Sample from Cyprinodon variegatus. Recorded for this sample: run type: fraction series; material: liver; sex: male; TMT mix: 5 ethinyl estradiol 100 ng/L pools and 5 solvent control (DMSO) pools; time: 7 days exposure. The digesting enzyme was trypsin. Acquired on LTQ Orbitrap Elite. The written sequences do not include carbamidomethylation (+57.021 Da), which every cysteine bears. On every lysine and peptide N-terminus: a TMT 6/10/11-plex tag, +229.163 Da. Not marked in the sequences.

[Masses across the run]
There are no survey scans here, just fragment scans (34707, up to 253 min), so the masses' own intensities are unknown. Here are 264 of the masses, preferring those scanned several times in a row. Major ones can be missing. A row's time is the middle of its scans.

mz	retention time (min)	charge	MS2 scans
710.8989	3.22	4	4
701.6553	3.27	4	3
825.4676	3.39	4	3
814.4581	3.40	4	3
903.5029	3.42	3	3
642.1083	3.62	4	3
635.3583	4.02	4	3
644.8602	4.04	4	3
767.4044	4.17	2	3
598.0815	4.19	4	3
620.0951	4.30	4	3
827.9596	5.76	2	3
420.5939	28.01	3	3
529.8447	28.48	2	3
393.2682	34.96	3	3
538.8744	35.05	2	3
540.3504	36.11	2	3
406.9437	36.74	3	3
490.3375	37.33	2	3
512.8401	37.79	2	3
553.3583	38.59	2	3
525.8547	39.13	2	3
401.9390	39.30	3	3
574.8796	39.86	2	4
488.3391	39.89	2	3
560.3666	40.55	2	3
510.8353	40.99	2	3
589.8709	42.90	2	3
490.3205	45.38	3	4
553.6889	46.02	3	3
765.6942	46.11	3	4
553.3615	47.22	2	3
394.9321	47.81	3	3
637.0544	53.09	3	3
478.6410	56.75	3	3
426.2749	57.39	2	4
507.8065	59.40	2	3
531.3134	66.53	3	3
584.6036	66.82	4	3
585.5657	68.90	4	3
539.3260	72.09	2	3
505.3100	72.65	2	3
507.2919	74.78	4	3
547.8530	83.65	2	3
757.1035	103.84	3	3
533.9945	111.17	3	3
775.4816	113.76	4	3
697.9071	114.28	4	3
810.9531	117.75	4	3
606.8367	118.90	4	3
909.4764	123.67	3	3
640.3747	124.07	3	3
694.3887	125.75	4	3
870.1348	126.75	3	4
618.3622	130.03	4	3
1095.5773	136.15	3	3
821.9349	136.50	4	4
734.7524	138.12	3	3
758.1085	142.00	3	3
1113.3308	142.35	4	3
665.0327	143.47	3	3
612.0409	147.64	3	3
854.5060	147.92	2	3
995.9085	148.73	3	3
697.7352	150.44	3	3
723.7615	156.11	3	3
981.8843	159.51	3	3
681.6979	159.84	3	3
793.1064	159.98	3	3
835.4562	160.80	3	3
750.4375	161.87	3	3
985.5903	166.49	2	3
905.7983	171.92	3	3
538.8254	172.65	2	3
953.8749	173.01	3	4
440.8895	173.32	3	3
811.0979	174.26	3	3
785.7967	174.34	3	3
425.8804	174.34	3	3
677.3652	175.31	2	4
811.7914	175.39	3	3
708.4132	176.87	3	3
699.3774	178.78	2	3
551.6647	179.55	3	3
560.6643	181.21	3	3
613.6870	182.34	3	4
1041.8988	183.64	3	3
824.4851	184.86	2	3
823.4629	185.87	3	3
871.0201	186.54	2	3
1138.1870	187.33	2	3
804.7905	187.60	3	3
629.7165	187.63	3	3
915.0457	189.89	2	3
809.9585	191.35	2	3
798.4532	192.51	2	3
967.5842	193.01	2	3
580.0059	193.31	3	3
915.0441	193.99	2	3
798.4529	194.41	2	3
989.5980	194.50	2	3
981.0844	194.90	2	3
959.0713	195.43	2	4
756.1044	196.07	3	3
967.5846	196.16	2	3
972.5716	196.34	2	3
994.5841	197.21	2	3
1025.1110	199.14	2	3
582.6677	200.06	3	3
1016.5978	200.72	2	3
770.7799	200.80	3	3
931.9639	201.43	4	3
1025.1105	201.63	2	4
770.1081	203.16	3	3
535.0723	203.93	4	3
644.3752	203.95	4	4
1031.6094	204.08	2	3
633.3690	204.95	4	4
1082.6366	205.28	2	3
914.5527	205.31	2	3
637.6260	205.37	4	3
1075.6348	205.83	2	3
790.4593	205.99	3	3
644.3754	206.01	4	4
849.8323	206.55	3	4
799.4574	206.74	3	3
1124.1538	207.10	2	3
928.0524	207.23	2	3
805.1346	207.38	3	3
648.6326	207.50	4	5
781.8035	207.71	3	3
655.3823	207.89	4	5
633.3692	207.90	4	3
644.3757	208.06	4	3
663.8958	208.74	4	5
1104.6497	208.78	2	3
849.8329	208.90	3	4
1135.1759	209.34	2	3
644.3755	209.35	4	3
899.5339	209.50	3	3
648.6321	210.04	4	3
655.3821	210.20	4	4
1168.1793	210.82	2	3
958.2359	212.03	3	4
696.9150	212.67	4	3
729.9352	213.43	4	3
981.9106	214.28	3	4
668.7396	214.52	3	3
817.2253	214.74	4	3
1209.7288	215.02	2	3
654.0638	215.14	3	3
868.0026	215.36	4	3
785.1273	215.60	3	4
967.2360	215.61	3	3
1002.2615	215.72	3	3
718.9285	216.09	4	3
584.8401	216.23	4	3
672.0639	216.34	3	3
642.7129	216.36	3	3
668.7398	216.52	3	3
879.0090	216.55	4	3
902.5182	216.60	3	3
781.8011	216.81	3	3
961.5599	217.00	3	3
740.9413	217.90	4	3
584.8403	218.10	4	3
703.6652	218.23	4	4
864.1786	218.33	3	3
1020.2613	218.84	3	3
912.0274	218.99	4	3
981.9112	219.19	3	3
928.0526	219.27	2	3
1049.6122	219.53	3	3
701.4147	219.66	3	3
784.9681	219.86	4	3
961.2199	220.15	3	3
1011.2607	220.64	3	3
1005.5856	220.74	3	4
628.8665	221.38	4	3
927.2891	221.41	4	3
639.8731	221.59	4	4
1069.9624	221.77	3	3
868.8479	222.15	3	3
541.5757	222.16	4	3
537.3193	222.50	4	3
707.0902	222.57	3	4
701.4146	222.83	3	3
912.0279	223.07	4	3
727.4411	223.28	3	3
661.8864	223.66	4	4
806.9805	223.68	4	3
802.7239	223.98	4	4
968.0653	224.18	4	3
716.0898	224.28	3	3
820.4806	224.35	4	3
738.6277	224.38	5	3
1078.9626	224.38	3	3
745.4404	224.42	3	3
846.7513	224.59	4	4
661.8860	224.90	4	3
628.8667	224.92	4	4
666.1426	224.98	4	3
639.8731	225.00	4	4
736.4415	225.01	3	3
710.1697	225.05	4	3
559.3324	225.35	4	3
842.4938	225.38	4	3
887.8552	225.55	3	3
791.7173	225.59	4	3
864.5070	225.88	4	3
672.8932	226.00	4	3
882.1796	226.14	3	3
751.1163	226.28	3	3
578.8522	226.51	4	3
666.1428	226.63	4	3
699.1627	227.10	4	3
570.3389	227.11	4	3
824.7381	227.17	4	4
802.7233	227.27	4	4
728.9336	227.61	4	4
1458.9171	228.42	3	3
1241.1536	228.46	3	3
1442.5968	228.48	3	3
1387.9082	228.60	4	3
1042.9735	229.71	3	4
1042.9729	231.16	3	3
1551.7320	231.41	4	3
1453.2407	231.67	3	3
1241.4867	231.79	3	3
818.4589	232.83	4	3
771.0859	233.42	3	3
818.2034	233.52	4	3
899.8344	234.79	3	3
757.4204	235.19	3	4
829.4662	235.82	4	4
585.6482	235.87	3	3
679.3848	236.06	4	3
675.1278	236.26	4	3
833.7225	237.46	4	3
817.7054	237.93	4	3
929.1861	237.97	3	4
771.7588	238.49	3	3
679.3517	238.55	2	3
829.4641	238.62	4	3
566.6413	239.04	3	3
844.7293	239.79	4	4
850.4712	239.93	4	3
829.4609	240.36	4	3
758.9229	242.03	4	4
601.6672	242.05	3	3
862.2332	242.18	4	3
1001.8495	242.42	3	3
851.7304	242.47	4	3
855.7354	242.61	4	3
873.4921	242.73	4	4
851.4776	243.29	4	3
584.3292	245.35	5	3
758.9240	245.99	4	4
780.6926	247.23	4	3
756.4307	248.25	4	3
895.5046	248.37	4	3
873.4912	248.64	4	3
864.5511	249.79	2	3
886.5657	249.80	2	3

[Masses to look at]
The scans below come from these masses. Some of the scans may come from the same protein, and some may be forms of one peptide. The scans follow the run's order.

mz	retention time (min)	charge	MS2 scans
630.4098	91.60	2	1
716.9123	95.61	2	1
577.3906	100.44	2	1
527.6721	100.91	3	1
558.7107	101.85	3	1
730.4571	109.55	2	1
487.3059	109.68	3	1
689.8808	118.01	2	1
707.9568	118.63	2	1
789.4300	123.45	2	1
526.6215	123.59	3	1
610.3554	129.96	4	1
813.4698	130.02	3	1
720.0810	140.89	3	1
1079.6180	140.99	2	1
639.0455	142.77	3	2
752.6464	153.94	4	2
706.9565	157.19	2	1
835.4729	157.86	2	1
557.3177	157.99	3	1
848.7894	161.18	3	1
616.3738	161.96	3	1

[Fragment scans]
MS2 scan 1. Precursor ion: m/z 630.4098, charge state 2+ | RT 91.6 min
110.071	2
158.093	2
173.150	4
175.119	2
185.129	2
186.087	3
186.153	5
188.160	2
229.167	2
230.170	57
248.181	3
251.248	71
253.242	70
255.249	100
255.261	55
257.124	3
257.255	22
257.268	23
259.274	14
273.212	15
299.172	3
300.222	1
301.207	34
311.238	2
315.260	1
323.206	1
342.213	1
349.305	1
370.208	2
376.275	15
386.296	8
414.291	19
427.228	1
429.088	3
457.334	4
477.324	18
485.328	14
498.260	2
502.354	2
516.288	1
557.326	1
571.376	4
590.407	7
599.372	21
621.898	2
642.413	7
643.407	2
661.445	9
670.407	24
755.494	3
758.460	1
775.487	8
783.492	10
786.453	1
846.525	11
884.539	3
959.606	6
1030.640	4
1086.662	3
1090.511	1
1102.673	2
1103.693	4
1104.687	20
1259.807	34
Fragment annotation: 376.275 (y(1)) | 477.324 (y(2)) | 590.407 (y(3)) | 661.445 (y(4)) | 775.487 (y(5)) | 846.525 (y(6)) | 959.606 (y(7)) | 301.207 (b(1)) | 414.291 (b(2)) | 485.328 (b(3)) | 599.372 (b(4)) | 670.407 (b(5)) | 783.492 (b(6)) | 884.539 (b(7)) | 758.460 (y(5)-NH3) | 273.212 (a(1)) | 386.296 (a(2)) | 457.334 (a(3)) | 571.376 (a(4)) | 642.413 (a(5)) | 755.494 (a(6)) | 621.898 (parent-NH3^2) | 1259.807 (parent) | 257.124 (ANA internal) | 299.172 (LAN internal) | 370.208 (LANA internal) | 230.170 (cleaved tag)
Hits:
1. ALANAITK, 99%
Source protein: Inter-alpha-trypsin inhibitor heavy chain 3b, tandem duplicate 1 (A0A3Q2ECL5)

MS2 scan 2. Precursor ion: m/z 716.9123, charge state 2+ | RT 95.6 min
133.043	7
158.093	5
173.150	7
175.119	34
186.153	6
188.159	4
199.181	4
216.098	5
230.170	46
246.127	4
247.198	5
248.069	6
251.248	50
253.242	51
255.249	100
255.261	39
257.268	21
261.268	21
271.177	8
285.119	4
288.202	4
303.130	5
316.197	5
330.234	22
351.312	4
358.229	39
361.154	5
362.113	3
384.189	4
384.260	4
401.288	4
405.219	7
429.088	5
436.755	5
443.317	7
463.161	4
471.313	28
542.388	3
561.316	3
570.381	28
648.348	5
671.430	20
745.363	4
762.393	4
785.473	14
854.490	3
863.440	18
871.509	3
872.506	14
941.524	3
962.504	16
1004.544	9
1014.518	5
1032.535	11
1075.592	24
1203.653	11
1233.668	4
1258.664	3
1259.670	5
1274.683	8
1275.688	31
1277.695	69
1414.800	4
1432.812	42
Fragment annotation: 175.119 (y(1)) | 288.202 (y(2)) | 401.288 (y(3)) | 561.316 (y(4)) | 648.348 (y(5)) | 762.393 (y(6)) | 863.440 (y(7)) | 962.504 (y(8)) | 1075.592 (y(9)) | 358.229 (b(1)) | 471.313 (b(2)) | 570.381 (b(3)) | 671.430 (b(4)) | 785.473 (b(5)) | 872.506 (b(6)) | 1032.535 (b(7)) | 158.093 (y(1)-NH3) | 271.177 (y(2)-NH3) | 384.260 (y(3)-NH3) | 745.363 (y(6)-NH3) | 854.490 (b(6)-H2O) | 1014.518 (b(7)-H2O) | 330.234 (a(1)) | 443.317 (a(2)) | 542.388 (a(3)) | 1004.544 (a(7)) | 1432.812 (parent) | 285.119 (TNS-H2O internal) | 303.130 (TNS internal) | 361.154 (SCL internal) | 362.113 (NSC internal) | 463.161 (TNSC internal) | 133.043 (immonium C(cam)) | 230.170 (cleaved tag)
Hits:
1. QLVTNSCLIR, 99%
Source protein: type I protein arginine methyltransferase (A0A3Q2CCR9)

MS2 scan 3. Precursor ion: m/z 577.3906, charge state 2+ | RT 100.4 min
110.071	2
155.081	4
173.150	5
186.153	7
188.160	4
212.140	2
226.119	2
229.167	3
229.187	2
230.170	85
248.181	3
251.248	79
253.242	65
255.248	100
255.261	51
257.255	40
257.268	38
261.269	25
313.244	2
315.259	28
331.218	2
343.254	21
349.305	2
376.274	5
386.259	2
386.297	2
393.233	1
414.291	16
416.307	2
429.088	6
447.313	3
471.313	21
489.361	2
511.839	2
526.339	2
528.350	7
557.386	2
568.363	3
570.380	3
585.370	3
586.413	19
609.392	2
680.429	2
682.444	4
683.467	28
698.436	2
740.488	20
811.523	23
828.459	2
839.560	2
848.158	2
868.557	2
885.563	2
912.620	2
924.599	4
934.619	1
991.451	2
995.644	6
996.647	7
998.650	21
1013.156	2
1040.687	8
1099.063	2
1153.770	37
Fragment annotation: 489.361 (y(2)) | 586.413 (y(3)) | 683.467 (y(4)) | 740.488 (y(5)) | 811.523 (y(6)) | 343.254 (b(1)) | 414.291 (b(2)) | 471.313 (b(3)) | 568.363 (b(4)) | 511.839 (b(6)^2) | 315.259 (a(1)) | 386.297 (a(2)) | 1153.770 (parent) | 226.119 (AGP internal) | 609.392 (GPPK internal) | 230.170 (cleaved tag)
Hits:
1. IAGPPKL, 98%
Source protein: NADH dehydrogenase [ubiquinone] 1 alpha subcomplex subunit 11 (A0A3Q2CXQ5)

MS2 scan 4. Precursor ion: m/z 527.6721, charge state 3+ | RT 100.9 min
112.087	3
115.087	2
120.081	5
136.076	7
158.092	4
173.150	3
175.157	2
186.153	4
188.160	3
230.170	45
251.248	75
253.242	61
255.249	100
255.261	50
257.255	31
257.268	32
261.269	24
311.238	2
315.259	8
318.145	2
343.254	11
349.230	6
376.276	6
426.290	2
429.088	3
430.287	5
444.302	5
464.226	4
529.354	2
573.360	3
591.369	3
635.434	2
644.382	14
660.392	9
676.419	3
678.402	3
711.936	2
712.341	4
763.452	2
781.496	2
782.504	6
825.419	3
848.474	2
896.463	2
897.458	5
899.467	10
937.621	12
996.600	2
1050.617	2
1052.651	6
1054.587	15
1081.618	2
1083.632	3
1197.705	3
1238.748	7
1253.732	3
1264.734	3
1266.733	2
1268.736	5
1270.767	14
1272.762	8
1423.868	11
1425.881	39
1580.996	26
Fragment annotation: 376.276 (y(1)) | 937.621 (y(4)) | 1052.651 (y(5)) | 1238.748 (y(7)) | 343.254 (b(1)) | 430.287 (b(2)) | 529.354 (b(3)) | 644.382 (b(4)) | 848.474 (b(6)) | 315.259 (a(1)) | 1580.996 (parent) | 120.081 (immonium F) | 230.170 (cleaved tag)
Hits:
1. LSVDFGKK, 90%
Source protein: a variant or close relative of Tubulin alpha chain (A0A3Q2CGU9)

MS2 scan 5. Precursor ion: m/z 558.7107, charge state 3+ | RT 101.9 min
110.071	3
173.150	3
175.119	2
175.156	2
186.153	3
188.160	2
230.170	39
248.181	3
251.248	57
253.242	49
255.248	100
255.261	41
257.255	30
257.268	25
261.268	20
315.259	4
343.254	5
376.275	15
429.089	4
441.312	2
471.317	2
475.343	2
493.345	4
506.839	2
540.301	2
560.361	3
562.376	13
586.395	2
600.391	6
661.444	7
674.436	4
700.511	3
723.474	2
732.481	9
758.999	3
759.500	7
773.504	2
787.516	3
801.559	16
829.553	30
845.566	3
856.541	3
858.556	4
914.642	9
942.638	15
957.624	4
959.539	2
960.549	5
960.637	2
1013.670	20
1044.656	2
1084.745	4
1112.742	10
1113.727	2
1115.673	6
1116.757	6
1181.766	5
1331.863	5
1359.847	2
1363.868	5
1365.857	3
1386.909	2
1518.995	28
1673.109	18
Fragment annotation: 376.275 (y(1)) | 475.343 (y(2)) | 562.376 (y(3)) | 661.444 (y(4)) | 732.481 (y(5)) | 845.566 (y(6)) | 1331.863 (y(8)) | 343.254 (b(1)) | 700.511 (b(2)) | 829.553 (b(3)) | 942.638 (b(4)) | 1013.670 (b(5)) | 1112.742 (b(6)) | 600.391 (b(7)^2) | 1181.766 (b(7)-H2O) | 315.259 (a(1)) | 801.559 (a(3)) | 914.642 (a(4)) | 1084.745 (a(6)) | 230.170 (cleaved tag)
Hits:
1. IKEIAVSVK, 99%
Source protein: T-complex protein 1 subunit eta (A0A3Q2CMR5)

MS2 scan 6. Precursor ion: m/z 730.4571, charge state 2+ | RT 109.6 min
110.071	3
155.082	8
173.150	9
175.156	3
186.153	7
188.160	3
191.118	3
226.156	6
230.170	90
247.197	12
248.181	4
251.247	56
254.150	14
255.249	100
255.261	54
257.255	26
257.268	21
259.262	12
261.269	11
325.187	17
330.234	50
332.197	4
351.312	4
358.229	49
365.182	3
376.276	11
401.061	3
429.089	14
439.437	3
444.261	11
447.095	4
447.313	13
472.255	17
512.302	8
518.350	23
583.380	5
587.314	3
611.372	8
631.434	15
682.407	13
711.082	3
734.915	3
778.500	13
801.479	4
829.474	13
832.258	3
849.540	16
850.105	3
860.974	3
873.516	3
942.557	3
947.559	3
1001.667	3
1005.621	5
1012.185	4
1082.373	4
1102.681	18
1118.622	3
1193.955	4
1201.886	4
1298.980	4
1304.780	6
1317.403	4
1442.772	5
Fragment annotation: 376.276 (y(1)) | 447.313 (y(2)) | 518.350 (y(3)) | 631.434 (y(4)) | 778.500 (y(5)) | 849.540 (y(6)) | 1005.621 (y(8)) | 1102.681 (y(9)) | 358.229 (b(1)) | 512.302 (b(3)) | 611.372 (b(4)) | 682.407 (b(5)) | 829.474 (b(6)) | 942.557 (b(7)) | 330.234 (a(1)) | 583.380 (a(4)) | 801.479 (a(6)) | 254.150 (PGV internal) | 325.187 (PGVA internal) | 332.197 (AFI internal) | 472.255 (PGVAF internal) | 230.170 (cleaved tag)
Hits:
1. QPGVAFIAAK, 99%
Source protein: Cathepsin D (A0A3Q2FFT0)

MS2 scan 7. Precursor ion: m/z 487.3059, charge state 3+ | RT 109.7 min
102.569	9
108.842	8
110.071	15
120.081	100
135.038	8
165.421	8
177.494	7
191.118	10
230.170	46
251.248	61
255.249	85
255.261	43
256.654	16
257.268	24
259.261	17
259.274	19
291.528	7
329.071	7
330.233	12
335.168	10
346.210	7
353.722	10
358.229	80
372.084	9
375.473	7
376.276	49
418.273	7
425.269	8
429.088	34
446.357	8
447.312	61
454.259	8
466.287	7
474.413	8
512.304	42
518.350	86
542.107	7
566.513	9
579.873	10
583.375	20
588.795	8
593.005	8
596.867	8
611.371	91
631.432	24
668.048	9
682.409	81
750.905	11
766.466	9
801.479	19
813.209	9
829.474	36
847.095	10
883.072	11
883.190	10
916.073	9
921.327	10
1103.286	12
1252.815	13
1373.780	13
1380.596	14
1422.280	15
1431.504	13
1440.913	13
The same neutral mass as scan 6, in a different charge state and at about the same time. The peaks in common include scan 6's b(3), b(4), b(5), b(6), y(1), y(2), y(3) and y(4).
Fragment annotation: 376.276 (y(1)) | 447.312 (y(2)) | 518.350 (y(3)) | 631.432 (y(4)) | 425.269 (y(6)^2) | 358.229 (b(1)) | 512.304 (b(3)) | 611.371 (b(4)) | 682.409 (b(5)) | 829.474 (b(6)) | 330.233 (a(1)) | 583.375 (a(4)) | 801.479 (a(6)) | 120.081 (immonium F) | 230.170 (cleaved tag)
Hits:
1. QPGVAFIAAK, 99%
Source protein: Cathepsin D (A0A3Q2FFT0)

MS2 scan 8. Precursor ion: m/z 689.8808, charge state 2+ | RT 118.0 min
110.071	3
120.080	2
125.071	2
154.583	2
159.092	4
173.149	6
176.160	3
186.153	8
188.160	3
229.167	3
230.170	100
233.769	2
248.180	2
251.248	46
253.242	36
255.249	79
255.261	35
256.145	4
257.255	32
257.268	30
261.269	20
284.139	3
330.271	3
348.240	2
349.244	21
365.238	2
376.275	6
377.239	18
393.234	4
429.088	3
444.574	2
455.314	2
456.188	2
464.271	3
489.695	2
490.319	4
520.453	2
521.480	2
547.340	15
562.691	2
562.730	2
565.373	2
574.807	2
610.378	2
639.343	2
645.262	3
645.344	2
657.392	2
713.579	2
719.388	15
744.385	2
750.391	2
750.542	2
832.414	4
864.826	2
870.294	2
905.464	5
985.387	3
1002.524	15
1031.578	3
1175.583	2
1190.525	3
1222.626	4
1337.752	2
Fragment annotation: 376.275 (y(1)) | 490.319 (y(2)) | 547.340 (y(3)) | 719.388 (y(5)) | 905.464 (y(6)) | 1002.524 (y(7)) | 377.239 (b(1)) | 832.414 (b(5)) | 645.344 (y(4)-NH3) | 349.244 (a(1)) | 120.080 (immonium F) | 159.092 (immonium W) | 230.170 (cleaved tag)
Hits:
1. FPWGDGNK, 99%
Source protein: Cytochrome c oxidase subunit (A0A3Q2CPB6)

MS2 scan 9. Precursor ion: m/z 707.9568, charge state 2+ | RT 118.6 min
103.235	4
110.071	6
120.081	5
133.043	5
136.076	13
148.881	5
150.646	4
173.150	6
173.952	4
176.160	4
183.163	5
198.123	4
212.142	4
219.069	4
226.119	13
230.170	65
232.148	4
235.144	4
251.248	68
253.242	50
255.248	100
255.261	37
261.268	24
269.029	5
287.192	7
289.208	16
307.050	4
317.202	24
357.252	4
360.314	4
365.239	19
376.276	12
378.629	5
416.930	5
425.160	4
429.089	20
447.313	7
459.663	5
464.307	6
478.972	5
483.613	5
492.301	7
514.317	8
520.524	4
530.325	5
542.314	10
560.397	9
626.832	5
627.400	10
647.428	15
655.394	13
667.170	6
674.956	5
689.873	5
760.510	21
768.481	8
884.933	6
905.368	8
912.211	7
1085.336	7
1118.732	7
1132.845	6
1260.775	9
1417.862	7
Fragment annotation: 376.276 (y(1)) | 447.313 (y(2)) | 560.397 (y(3)) | 647.428 (y(4)) | 760.510 (y(5)) | 317.202 (b(1)) | 542.314 (b(3)) | 655.394 (b(4)) | 768.481 (b(5)) | 289.208 (a(1)) | 514.317 (a(3)) | 627.400 (a(4)) | 230.170 (cleaved tag)
Hits:
1. SPQLLSLAK, 99%
Source protein: Tetratricopeptide repeat protein 27 (A0A3Q2E5I2)

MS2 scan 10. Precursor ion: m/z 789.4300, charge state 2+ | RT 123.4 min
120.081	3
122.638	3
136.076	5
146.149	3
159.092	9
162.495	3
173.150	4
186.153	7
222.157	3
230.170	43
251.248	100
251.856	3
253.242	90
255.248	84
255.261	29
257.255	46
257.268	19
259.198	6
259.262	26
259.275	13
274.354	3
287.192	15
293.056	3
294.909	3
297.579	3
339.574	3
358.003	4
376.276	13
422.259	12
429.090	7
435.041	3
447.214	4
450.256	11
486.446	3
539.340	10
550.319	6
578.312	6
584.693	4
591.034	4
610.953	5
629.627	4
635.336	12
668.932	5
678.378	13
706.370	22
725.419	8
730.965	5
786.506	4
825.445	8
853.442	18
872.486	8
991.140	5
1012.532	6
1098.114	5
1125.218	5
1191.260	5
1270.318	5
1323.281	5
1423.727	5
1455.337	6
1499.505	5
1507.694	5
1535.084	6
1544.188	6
Fragment annotation: 376.276 (y(1)) | 539.340 (y(2)) | 725.419 (y(3)) | 872.486 (y(4)) | 287.192 (b(1)) | 450.256 (b(2)) | 578.312 (b(3)) | 635.336 (b(4)) | 706.370 (b(5)) | 853.442 (b(6)) | 259.198 (a(1)) | 422.259 (a(2)) | 550.319 (a(3)) | 678.378 (a(5)) | 825.445 (a(6)) | 120.081 (immonium F) | 136.076 (immonium Y) | 159.092 (immonium W) | 230.170 (cleaved tag)
Hits:
1. GYQGAFWYK, 99%
Source protein: Microfibril associated protein 4 (A0A3Q2CUR8)

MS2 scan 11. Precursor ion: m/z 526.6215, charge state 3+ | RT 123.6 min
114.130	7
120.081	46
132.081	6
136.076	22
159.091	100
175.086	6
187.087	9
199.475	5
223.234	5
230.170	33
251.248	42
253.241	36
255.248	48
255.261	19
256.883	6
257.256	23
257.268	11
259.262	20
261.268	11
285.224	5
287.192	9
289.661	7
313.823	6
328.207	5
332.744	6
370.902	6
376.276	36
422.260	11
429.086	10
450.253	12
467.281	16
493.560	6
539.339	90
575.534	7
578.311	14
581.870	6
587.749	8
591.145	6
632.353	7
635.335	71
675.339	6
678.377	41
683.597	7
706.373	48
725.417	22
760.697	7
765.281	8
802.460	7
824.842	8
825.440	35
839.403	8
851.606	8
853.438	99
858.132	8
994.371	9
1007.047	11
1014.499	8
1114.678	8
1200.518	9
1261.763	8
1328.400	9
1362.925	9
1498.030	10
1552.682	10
The same neutral mass as scan 10, in a different charge state and at about the same time. Shared peaks include scan 10's b(2), b(3), b(4), b(5), b(6), y(1), y(2) and y(3).
Fragment annotation: 376.276 (y(1)) | 539.339 (y(2)) | 725.417 (y(3)) | 287.192 (b(1)) | 450.253 (b(2)) | 578.311 (b(3)) | 635.335 (b(4)) | 706.373 (b(5)) | 853.438 (b(6)) | 422.260 (a(2)) | 678.377 (a(5)) | 825.440 (a(6)) | 120.081 (immonium F) | 136.076 (immonium Y) | 159.091 (immonium W) | 230.170 (cleaved tag)
Hits:
1. GYQGAFWYK, 99%
Source protein: Microfibril associated protein 4 (A0A3Q2CUR8)

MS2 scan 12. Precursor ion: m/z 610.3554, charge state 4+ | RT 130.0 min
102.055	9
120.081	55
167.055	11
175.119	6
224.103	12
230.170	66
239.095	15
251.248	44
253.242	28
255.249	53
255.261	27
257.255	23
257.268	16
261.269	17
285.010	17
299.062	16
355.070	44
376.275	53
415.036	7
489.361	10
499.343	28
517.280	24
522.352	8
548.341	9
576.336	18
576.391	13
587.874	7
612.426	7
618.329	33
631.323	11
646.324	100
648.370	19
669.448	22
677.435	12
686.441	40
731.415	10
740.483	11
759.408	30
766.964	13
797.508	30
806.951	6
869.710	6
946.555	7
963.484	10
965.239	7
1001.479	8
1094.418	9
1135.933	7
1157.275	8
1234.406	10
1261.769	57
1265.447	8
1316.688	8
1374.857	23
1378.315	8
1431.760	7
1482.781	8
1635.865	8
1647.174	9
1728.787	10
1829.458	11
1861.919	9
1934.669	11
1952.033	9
Fragment annotation: 376.275 (y(1)) | 686.441 (y(4)) | 522.352 (y(5)^2) | 587.874 (y(6)^2) | 1261.769 (y(7)) | 1374.857 (y(8)) | 766.964 (y(10)^2) | 517.280 (b(3)) | 646.324 (b(4)) | 759.408 (b(5)) | 618.329 (a(4)) | 731.415 (a(5)) | 576.336 (SMK internal) | 102.055 (immonium E) | 120.081 (immonium F) | 230.170 (cleaved tag)
Hits:
1. TGEEIFGTLSMKPNVK, 99%
Source protein: type I protein arginine methyltransferase (A0A3Q2CCR9)
Apparently also in the isolation window: VAVIGAGPSGLTSIK [z=3] - 489.361 (y(2)) | 499.343 (b(3)) | 576.391 (y(3)) | 612.426 (b(4)) | 669.448 (b(5)) | 677.435 (y(4)) | 740.483 (b(6)) | 797.508 (b(7))

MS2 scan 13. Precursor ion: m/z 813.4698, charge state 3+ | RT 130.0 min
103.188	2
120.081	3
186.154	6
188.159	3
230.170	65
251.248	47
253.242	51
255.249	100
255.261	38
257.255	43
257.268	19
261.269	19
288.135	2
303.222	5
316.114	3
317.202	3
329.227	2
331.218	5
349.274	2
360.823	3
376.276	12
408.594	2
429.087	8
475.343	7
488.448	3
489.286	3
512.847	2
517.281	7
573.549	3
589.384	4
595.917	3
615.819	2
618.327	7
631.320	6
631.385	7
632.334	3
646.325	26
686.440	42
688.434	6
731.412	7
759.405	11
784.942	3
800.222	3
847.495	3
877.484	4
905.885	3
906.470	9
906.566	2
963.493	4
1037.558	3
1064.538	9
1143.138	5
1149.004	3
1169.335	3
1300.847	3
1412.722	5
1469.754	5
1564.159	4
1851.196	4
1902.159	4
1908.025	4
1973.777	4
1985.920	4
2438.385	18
Same neutral mass as scan 12, in a different charge state and at about the same time. Recurring here: scan 12's b(3), b(4), b(5), y(1) and y(4).
Fragment annotation: 376.276 (y(1)) | 475.343 (y(2)) | 589.384 (y(3)) | 686.440 (y(4)) | 631.385 (y(7)^2) | 331.218 (b(1)) | 517.281 (b(3)) | 646.325 (b(4)) | 759.405 (b(5)) | 906.470 (b(6)) | 963.493 (b(7)) | 1064.538 (b(8)) | 303.222 (a(1)) | 489.286 (a(3)) | 618.327 (a(4)) | 731.412 (a(5)) | 2438.385 (parent) | 316.114 (GEE internal) | 120.081 (immonium F) | 230.170 (cleaved tag)
Hits:
1. TGEEIFGTLSMKPNVK, 99%
Source protein: type I protein arginine methyltransferase (A0A3Q2CCR9)

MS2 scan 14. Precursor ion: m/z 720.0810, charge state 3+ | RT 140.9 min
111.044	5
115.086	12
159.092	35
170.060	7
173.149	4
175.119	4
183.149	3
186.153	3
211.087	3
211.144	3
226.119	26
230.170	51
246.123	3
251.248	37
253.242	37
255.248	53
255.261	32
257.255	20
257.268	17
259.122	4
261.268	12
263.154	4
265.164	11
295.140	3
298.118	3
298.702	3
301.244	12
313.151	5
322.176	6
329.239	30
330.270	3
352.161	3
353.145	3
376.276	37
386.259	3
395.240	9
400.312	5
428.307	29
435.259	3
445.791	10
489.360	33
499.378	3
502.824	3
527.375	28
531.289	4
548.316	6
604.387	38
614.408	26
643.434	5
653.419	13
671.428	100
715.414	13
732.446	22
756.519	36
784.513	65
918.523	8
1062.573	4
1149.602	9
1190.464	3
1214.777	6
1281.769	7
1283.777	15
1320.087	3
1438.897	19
Fragment annotation: 376.276 (y(1)) | 489.360 (y(2)) | 604.387 (y(3)) | 732.446 (y(4)) | 918.523 (y(5)) | 1062.573 (y(7)) | 1149.602 (y(8)) | 329.239 (b(1)) | 428.307 (b(2)) | 527.375 (b(3)) | 614.408 (b(4)) | 671.428 (b(5)) | 784.513 (b(6)) | 715.414 (y(4)-NH3) | 653.419 (b(5)-H2O) | 301.244 (a(1)) | 400.312 (a(2)) | 499.378 (a(3)) | 643.434 (a(5)) | 756.519 (a(6)) | 183.149 (LP-CO internal) | 211.144 (LP internal) | 226.119 (PQ internal) | 295.140 (PQS-H2O internal) | 313.151 (PQS internal) | 159.092 (immonium W) | 230.170 (cleaved tag)
Hits:
1. VVVSGLPQSGSWQDLK, 99%
Source protein: Splicing factor, arginine/serine-rich 1 (SRSF1, A0A3Q2FIT6)

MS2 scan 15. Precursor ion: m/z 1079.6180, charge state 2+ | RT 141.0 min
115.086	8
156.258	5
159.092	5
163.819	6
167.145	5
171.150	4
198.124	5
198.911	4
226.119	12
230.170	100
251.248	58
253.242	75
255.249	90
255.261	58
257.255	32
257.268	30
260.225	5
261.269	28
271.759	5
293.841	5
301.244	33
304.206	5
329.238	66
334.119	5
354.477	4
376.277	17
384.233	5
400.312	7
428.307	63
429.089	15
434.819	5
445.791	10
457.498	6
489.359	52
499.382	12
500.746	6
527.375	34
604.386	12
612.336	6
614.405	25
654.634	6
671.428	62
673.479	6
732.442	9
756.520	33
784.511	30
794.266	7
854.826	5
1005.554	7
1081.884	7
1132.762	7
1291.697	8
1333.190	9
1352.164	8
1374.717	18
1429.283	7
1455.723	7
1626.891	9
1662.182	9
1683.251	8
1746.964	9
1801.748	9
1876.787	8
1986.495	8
Same neutral mass as scan 14, at another charge and at about the same time. Shared peaks include scan 14's b(3), b(4), b(5), b(6), y(1), y(2), y(3) and y(4).
Fragment annotation: 376.277 (y(1)) | 489.359 (y(2)) | 604.386 (y(3)) | 732.442 (y(4)) | 1005.554 (y(6)) | 1374.717 (y(10)) | 329.238 (b(1)) | 428.307 (b(2)) | 527.375 (b(3)) | 614.405 (b(4)) | 671.428 (b(5)) | 784.511 (b(6)) | 301.244 (a(1)) | 400.312 (a(2)) | 499.382 (a(3)) | 756.520 (a(6)) | 159.092 (immonium W) | 230.170 (cleaved tag)
Hits:
1. VVVSGLPQSGSWQDLK, 99%
Source protein: Splicing factor, arginine/serine-rich 1 (SRSF1, A0A3Q2FIT6)

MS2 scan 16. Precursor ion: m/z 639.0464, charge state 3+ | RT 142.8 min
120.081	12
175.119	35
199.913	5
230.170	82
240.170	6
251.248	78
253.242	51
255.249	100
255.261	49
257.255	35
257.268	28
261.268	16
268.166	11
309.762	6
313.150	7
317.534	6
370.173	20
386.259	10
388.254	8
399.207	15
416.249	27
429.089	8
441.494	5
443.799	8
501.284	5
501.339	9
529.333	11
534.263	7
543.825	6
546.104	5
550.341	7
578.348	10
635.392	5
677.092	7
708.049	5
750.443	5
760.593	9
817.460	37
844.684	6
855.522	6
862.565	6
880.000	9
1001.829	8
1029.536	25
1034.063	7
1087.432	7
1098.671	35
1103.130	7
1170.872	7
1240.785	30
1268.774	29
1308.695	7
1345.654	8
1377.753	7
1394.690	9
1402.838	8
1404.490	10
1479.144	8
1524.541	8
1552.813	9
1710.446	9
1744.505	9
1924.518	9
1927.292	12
Fragment annotation: 175.119 (y(1)) | 534.263 (y(4)) | 817.460 (y(7)) | 1029.536 (y(9)) | 750.443 (y(11)^2) | 416.249 (b(1)) | 529.333 (b(2)) | 443.799 (b(3)^2) | 1098.671 (b(5)) | 578.348 (b(6)^2) | 1268.774 (b(7)) | 370.173 (y(3)-NH3) | 388.254 (a(1)) | 501.339 (a(2)) | 1240.785 (a(7)) | 120.081 (immonium F) | 230.170 (cleaved tag)
Hits:
1. WLKPDGLIFPDR, 99%
Source protein: type I protein arginine methyltransferase (A0A3Q2CCR9)

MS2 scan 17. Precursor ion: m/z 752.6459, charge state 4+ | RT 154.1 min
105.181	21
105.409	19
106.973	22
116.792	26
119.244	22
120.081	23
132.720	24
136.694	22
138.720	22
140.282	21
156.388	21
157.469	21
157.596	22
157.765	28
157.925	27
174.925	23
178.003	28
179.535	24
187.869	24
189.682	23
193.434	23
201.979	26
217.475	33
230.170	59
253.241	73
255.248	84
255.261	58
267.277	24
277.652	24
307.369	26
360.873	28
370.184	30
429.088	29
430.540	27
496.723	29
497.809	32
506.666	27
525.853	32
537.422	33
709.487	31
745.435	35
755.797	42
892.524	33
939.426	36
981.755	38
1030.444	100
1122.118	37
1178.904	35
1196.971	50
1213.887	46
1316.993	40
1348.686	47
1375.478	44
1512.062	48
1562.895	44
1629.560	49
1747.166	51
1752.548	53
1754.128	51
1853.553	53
Fragment annotation: 277.652 (y(4)^2) | 1348.686 (b(21)^2) | 120.081 (immonium F) | 230.170 (cleaved tag)
Hits:
1. VESNVNM(ox)MITGLFRTMRVEELHR, 20%
2. VESNVNMM(ox)ITGLFRTMRVEELHR, 15%
3. VESNVNMMITGLFRTM(ox)RVEELHR, 15%
Positional isomers that this scan does not fully resolve.
Source protein: Glutamate receptor (A0A3Q2CTJ6), if the peptide is right

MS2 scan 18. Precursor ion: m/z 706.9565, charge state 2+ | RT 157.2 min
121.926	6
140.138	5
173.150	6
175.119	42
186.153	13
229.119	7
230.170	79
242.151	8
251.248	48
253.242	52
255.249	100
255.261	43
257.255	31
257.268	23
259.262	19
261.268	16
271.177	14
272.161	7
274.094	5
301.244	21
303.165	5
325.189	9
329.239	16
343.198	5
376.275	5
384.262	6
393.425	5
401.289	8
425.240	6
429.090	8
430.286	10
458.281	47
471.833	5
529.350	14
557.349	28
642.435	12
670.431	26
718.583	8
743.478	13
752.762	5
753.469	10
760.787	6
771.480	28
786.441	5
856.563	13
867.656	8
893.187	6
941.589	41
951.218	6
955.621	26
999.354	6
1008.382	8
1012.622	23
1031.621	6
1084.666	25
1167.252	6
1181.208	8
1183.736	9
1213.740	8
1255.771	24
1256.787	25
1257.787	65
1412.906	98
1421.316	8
Fragment annotation: 175.119 (y(1)) | 401.289 (y(3)) | 529.350 (y(5)) | 642.435 (y(6)) | 743.478 (y(7)) | 856.563 (y(8)) | 955.621 (y(9)) | 1084.666 (y(10)) | 329.239 (b(1)) | 458.281 (b(2)) | 557.349 (b(3)) | 670.431 (b(4)) | 771.480 (b(5)) | 941.589 (b(7)) | 1012.622 (b(8)) | 271.177 (y(2)-NH3) | 384.262 (y(3)-NH3) | 753.469 (b(5)-H2O) | 301.244 (a(1)) | 430.286 (a(2)) | 1412.906 (parent) | 242.151 (LGA internal) | 272.161 (TLG internal) | 343.198 (TLGA internal) | 230.170 (cleaved tag)
Hits:
1. VEVLTLGAIIR, 99%
Source protein: Galactose mutarotase (A0A3Q2DH11)

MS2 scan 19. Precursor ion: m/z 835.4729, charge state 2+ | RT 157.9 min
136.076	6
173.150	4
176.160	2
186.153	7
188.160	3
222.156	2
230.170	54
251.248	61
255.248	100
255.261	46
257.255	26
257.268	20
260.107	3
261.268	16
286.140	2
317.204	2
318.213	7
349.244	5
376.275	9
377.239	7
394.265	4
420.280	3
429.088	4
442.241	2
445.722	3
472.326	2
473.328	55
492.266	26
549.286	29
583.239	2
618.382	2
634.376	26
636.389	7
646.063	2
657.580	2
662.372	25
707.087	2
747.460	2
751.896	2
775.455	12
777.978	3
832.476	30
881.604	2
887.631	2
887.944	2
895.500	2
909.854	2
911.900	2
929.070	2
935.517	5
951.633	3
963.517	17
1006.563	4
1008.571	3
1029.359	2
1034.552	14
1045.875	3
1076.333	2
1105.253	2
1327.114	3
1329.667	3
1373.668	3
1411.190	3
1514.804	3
Fragment annotation: 376.275 (y(1)) | 473.328 (y(2)) | 636.389 (y(3)) | 1008.571 (y(7)) | 377.239 (b(1)) | 492.266 (b(2)) | 549.286 (b(3)) | 662.372 (b(4)) | 775.455 (b(5)) | 832.476 (b(6)) | 963.517 (b(7)) | 1034.552 (b(8)) | 618.382 (y(3)-H2O) | 349.244 (a(1)) | 634.376 (a(4)) | 747.460 (a(5)) | 935.517 (a(7)) | 1006.563 (a(8)) | 260.107 (GMA internal) | 286.140 (DGI internal) | 136.076 (immonium Y) | 230.170 (cleaved tag)
Hits:
1. FDGILGMAYPK, 99%
Source protein: Cathepsin D (A0A3Q2FFT0)

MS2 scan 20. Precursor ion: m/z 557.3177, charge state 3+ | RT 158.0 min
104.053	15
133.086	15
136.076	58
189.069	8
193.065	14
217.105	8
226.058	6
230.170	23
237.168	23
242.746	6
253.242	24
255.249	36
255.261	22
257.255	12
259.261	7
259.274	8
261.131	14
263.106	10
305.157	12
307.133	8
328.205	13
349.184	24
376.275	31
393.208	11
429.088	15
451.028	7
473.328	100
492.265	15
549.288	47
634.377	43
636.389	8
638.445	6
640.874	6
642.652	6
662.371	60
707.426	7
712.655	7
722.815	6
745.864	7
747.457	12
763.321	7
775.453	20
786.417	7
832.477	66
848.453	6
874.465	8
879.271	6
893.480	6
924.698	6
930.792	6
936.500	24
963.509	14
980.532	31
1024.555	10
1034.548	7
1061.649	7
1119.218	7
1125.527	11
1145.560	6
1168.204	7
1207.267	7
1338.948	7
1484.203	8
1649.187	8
Same neutral mass as scan 19, at another charge and at about the same time. Shared peaks include scan 19's b(4), b(5), b(6), b(7), b(8), y(1), y(2) and y(3).
Fragment annotation: 376.275 (y(1)) | 473.328 (y(2)) | 237.168 (y(2)^2) | 636.389 (y(3)) | 707.426 (y(4)) | 492.265 (b(2)) | 549.288 (b(3)) | 662.371 (b(4)) | 775.453 (b(5)) | 832.477 (b(6)) | 963.509 (b(7)) | 1034.548 (b(8)) | 634.377 (a(4)) | 747.457 (a(5)) | 189.069 (GM internal) | 104.053 (immonium M) | 136.076 (immonium Y) | 230.170 (cleaved tag)
Hits:
1. FDGILGMAYPK, 99%
Source protein: Cathepsin D (A0A3Q2FFT0)

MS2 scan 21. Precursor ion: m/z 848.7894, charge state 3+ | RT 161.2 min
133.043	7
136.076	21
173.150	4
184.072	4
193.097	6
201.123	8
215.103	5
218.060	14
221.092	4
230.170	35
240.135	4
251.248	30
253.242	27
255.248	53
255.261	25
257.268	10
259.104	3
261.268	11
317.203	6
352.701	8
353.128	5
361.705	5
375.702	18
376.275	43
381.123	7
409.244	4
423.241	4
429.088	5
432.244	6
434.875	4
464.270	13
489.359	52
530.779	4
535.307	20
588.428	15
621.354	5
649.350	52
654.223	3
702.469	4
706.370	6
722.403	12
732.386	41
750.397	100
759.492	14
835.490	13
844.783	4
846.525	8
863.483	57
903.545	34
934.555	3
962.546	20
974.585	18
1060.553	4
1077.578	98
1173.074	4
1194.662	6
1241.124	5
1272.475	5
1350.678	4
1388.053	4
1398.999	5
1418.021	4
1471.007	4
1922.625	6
Fragment annotation: 376.275 (y(1)) | 489.359 (y(2)) | 588.428 (y(3)) | 702.469 (y(4)) | 759.492 (y(5)) | 846.525 (y(6)) | 903.545 (y(7)) | 974.585 (y(8)) | 1194.662 (y(10)) | 317.203 (b(1)) | 464.270 (b(2)) | 535.307 (b(3)) | 649.350 (b(4)) | 750.397 (b(5)) | 863.483 (b(6)) | 962.546 (b(7)) | 1077.578 (b(8)) | 732.386 (b(5)-H2O) | 1060.553 (b(8)-NH3) | 621.354 (a(4)) | 722.403 (a(5)) | 835.490 (a(6)) | 934.555 (a(7)) | 193.097 (GY-CO internal) | 215.103 (VD internal) | 218.060 (CG internal) | 221.092 (GY internal) | 259.104 (SGN internal) | 381.123 (CGY internal) | 133.043 (immonium C(cam)) | 136.076 (immonium Y) | 230.170 (cleaved tag)
Hits:
1. SFANTLVDICGYAGSGNVLK, 99%
Source protein: 26S proteasome non-ATPase regulatory subunit 2 (A0A3Q2CFX6)

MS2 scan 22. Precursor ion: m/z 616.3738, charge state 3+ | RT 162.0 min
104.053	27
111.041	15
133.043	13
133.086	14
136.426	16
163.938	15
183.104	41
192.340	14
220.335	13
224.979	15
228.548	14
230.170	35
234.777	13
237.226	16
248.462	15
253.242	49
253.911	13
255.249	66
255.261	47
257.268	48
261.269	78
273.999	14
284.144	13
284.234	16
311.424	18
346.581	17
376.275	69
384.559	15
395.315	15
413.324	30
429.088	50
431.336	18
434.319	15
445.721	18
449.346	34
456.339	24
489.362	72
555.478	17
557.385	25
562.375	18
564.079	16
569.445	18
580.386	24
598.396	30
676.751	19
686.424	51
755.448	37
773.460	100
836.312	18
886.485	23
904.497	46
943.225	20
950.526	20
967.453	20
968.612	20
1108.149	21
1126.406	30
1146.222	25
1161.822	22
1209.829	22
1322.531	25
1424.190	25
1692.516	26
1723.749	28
Fragment annotation: 376.275 (y(1)) | 489.362 (y(2)) | 456.339 (b(2)) | 557.385 (b(3)) | 686.424 (b(4)) | 773.460 (b(5)) | 904.497 (b(6)) | 755.448 (b(5)-H2O) | 886.485 (b(6)-H2O) | 104.053 (immonium M) | 230.170 (cleaved tag)
Hits:
1. ILTESMVQNLIK, 99%
Source protein: Diaphanous related formin 1 (A0A3Q2CXX4)

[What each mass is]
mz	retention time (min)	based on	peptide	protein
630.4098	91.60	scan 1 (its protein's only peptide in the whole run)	ALANAITK	Inter-alpha-trypsin inhibitor heavy chain 3b, tandem duplicate 1 (A0A3Q2ECL5) (rests on one peptide)
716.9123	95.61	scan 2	QLVTNSCLIR	type I protein arginine methyltransferase (A0A3Q2CCR9)
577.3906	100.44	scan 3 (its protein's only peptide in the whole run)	IAGPPKL	NADH dehydrogenase [ubiquinone] 1 alpha subcomplex subunit 11 (A0A3Q2CXQ5) (rests on one peptide)
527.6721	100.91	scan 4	LSVDFGKK	a variant or close relative of Tubulin alpha chain (A0A3Q2CGU9)
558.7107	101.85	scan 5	IKEIAVSVK	T-complex protein 1 subunit eta (A0A3Q2CMR5)
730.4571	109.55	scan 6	QPGVAFIAAK	Cathepsin D (A0A3Q2FFT0)
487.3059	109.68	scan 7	QPGVAFIAAK	Cathepsin D (A0A3Q2FFT0)
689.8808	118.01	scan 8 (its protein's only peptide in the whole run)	FPWGDGNK	Cytochrome c oxidase subunit (A0A3Q2CPB6) (rests on one peptide)
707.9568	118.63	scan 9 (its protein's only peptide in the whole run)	SPQLLSLAK	Tetratricopeptide repeat protein 27 (A0A3Q2E5I2) (rests on one peptide)
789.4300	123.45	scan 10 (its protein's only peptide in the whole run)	GYQGAFWYK	Microfibril associated protein 4 (A0A3Q2CUR8) (rests on one peptide)
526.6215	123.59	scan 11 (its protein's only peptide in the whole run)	GYQGAFWYK	Microfibril associated protein 4 (A0A3Q2CUR8) (rests on one peptide)
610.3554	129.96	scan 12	TGEEIFGTLSMKPNVK	type I protein arginine methyltransferase (A0A3Q2CCR9)
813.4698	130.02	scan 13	TGEEIFGTLSMKPNVK	type I protein arginine methyltransferase (A0A3Q2CCR9)
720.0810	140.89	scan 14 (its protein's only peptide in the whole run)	VVVSGLPQSGSWQDLK	SRSF1 (rests on one peptide)
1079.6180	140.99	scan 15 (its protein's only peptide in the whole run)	VVVSGLPQSGSWQDLK	SRSF1 (rests on one peptide)
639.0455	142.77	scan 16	WLKPDGLIFPDR	type I protein arginine methyltransferase (A0A3Q2CCR9)
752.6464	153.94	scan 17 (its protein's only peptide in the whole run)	VESNVNM(ox)MITGLFRTMRVEELHR (only a guess)	Glutamate receptor (A0A3Q2CTJ6), if the peptide is right (rests on one peptide)
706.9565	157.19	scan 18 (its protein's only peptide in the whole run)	VEVLTLGAIIR	Galactose mutarotase (A0A3Q2DH11) (rests on one peptide)
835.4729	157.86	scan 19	FDGILGMAYPK	Cathepsin D (A0A3Q2FFT0)
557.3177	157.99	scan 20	FDGILGMAYPK	Cathepsin D (A0A3Q2FFT0)
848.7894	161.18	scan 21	SFANTLVDICGYAGSGNVLK	26S proteasome non-ATPase regulatory subunit 2 (A0A3Q2CFX6)
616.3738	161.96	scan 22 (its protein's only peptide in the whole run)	ILTESMVQNLIK	Diaphanous related formin 1 (A0A3Q2CXX4) (rests on one peptide)

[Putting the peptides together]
- Scans 2, 12, 13 and 16: 3 peptides of type I protein arginine methyltransferase (A0A3Q2CCR9). These scans cover residues 252-263, 312-321 and 395-410 of its 439 residues.
- Scans 6, 7, 19 and 20: 2 peptides of Cathepsin D (A0A3Q2FFT0). These scans cover residues 171-191 of its 396 residues.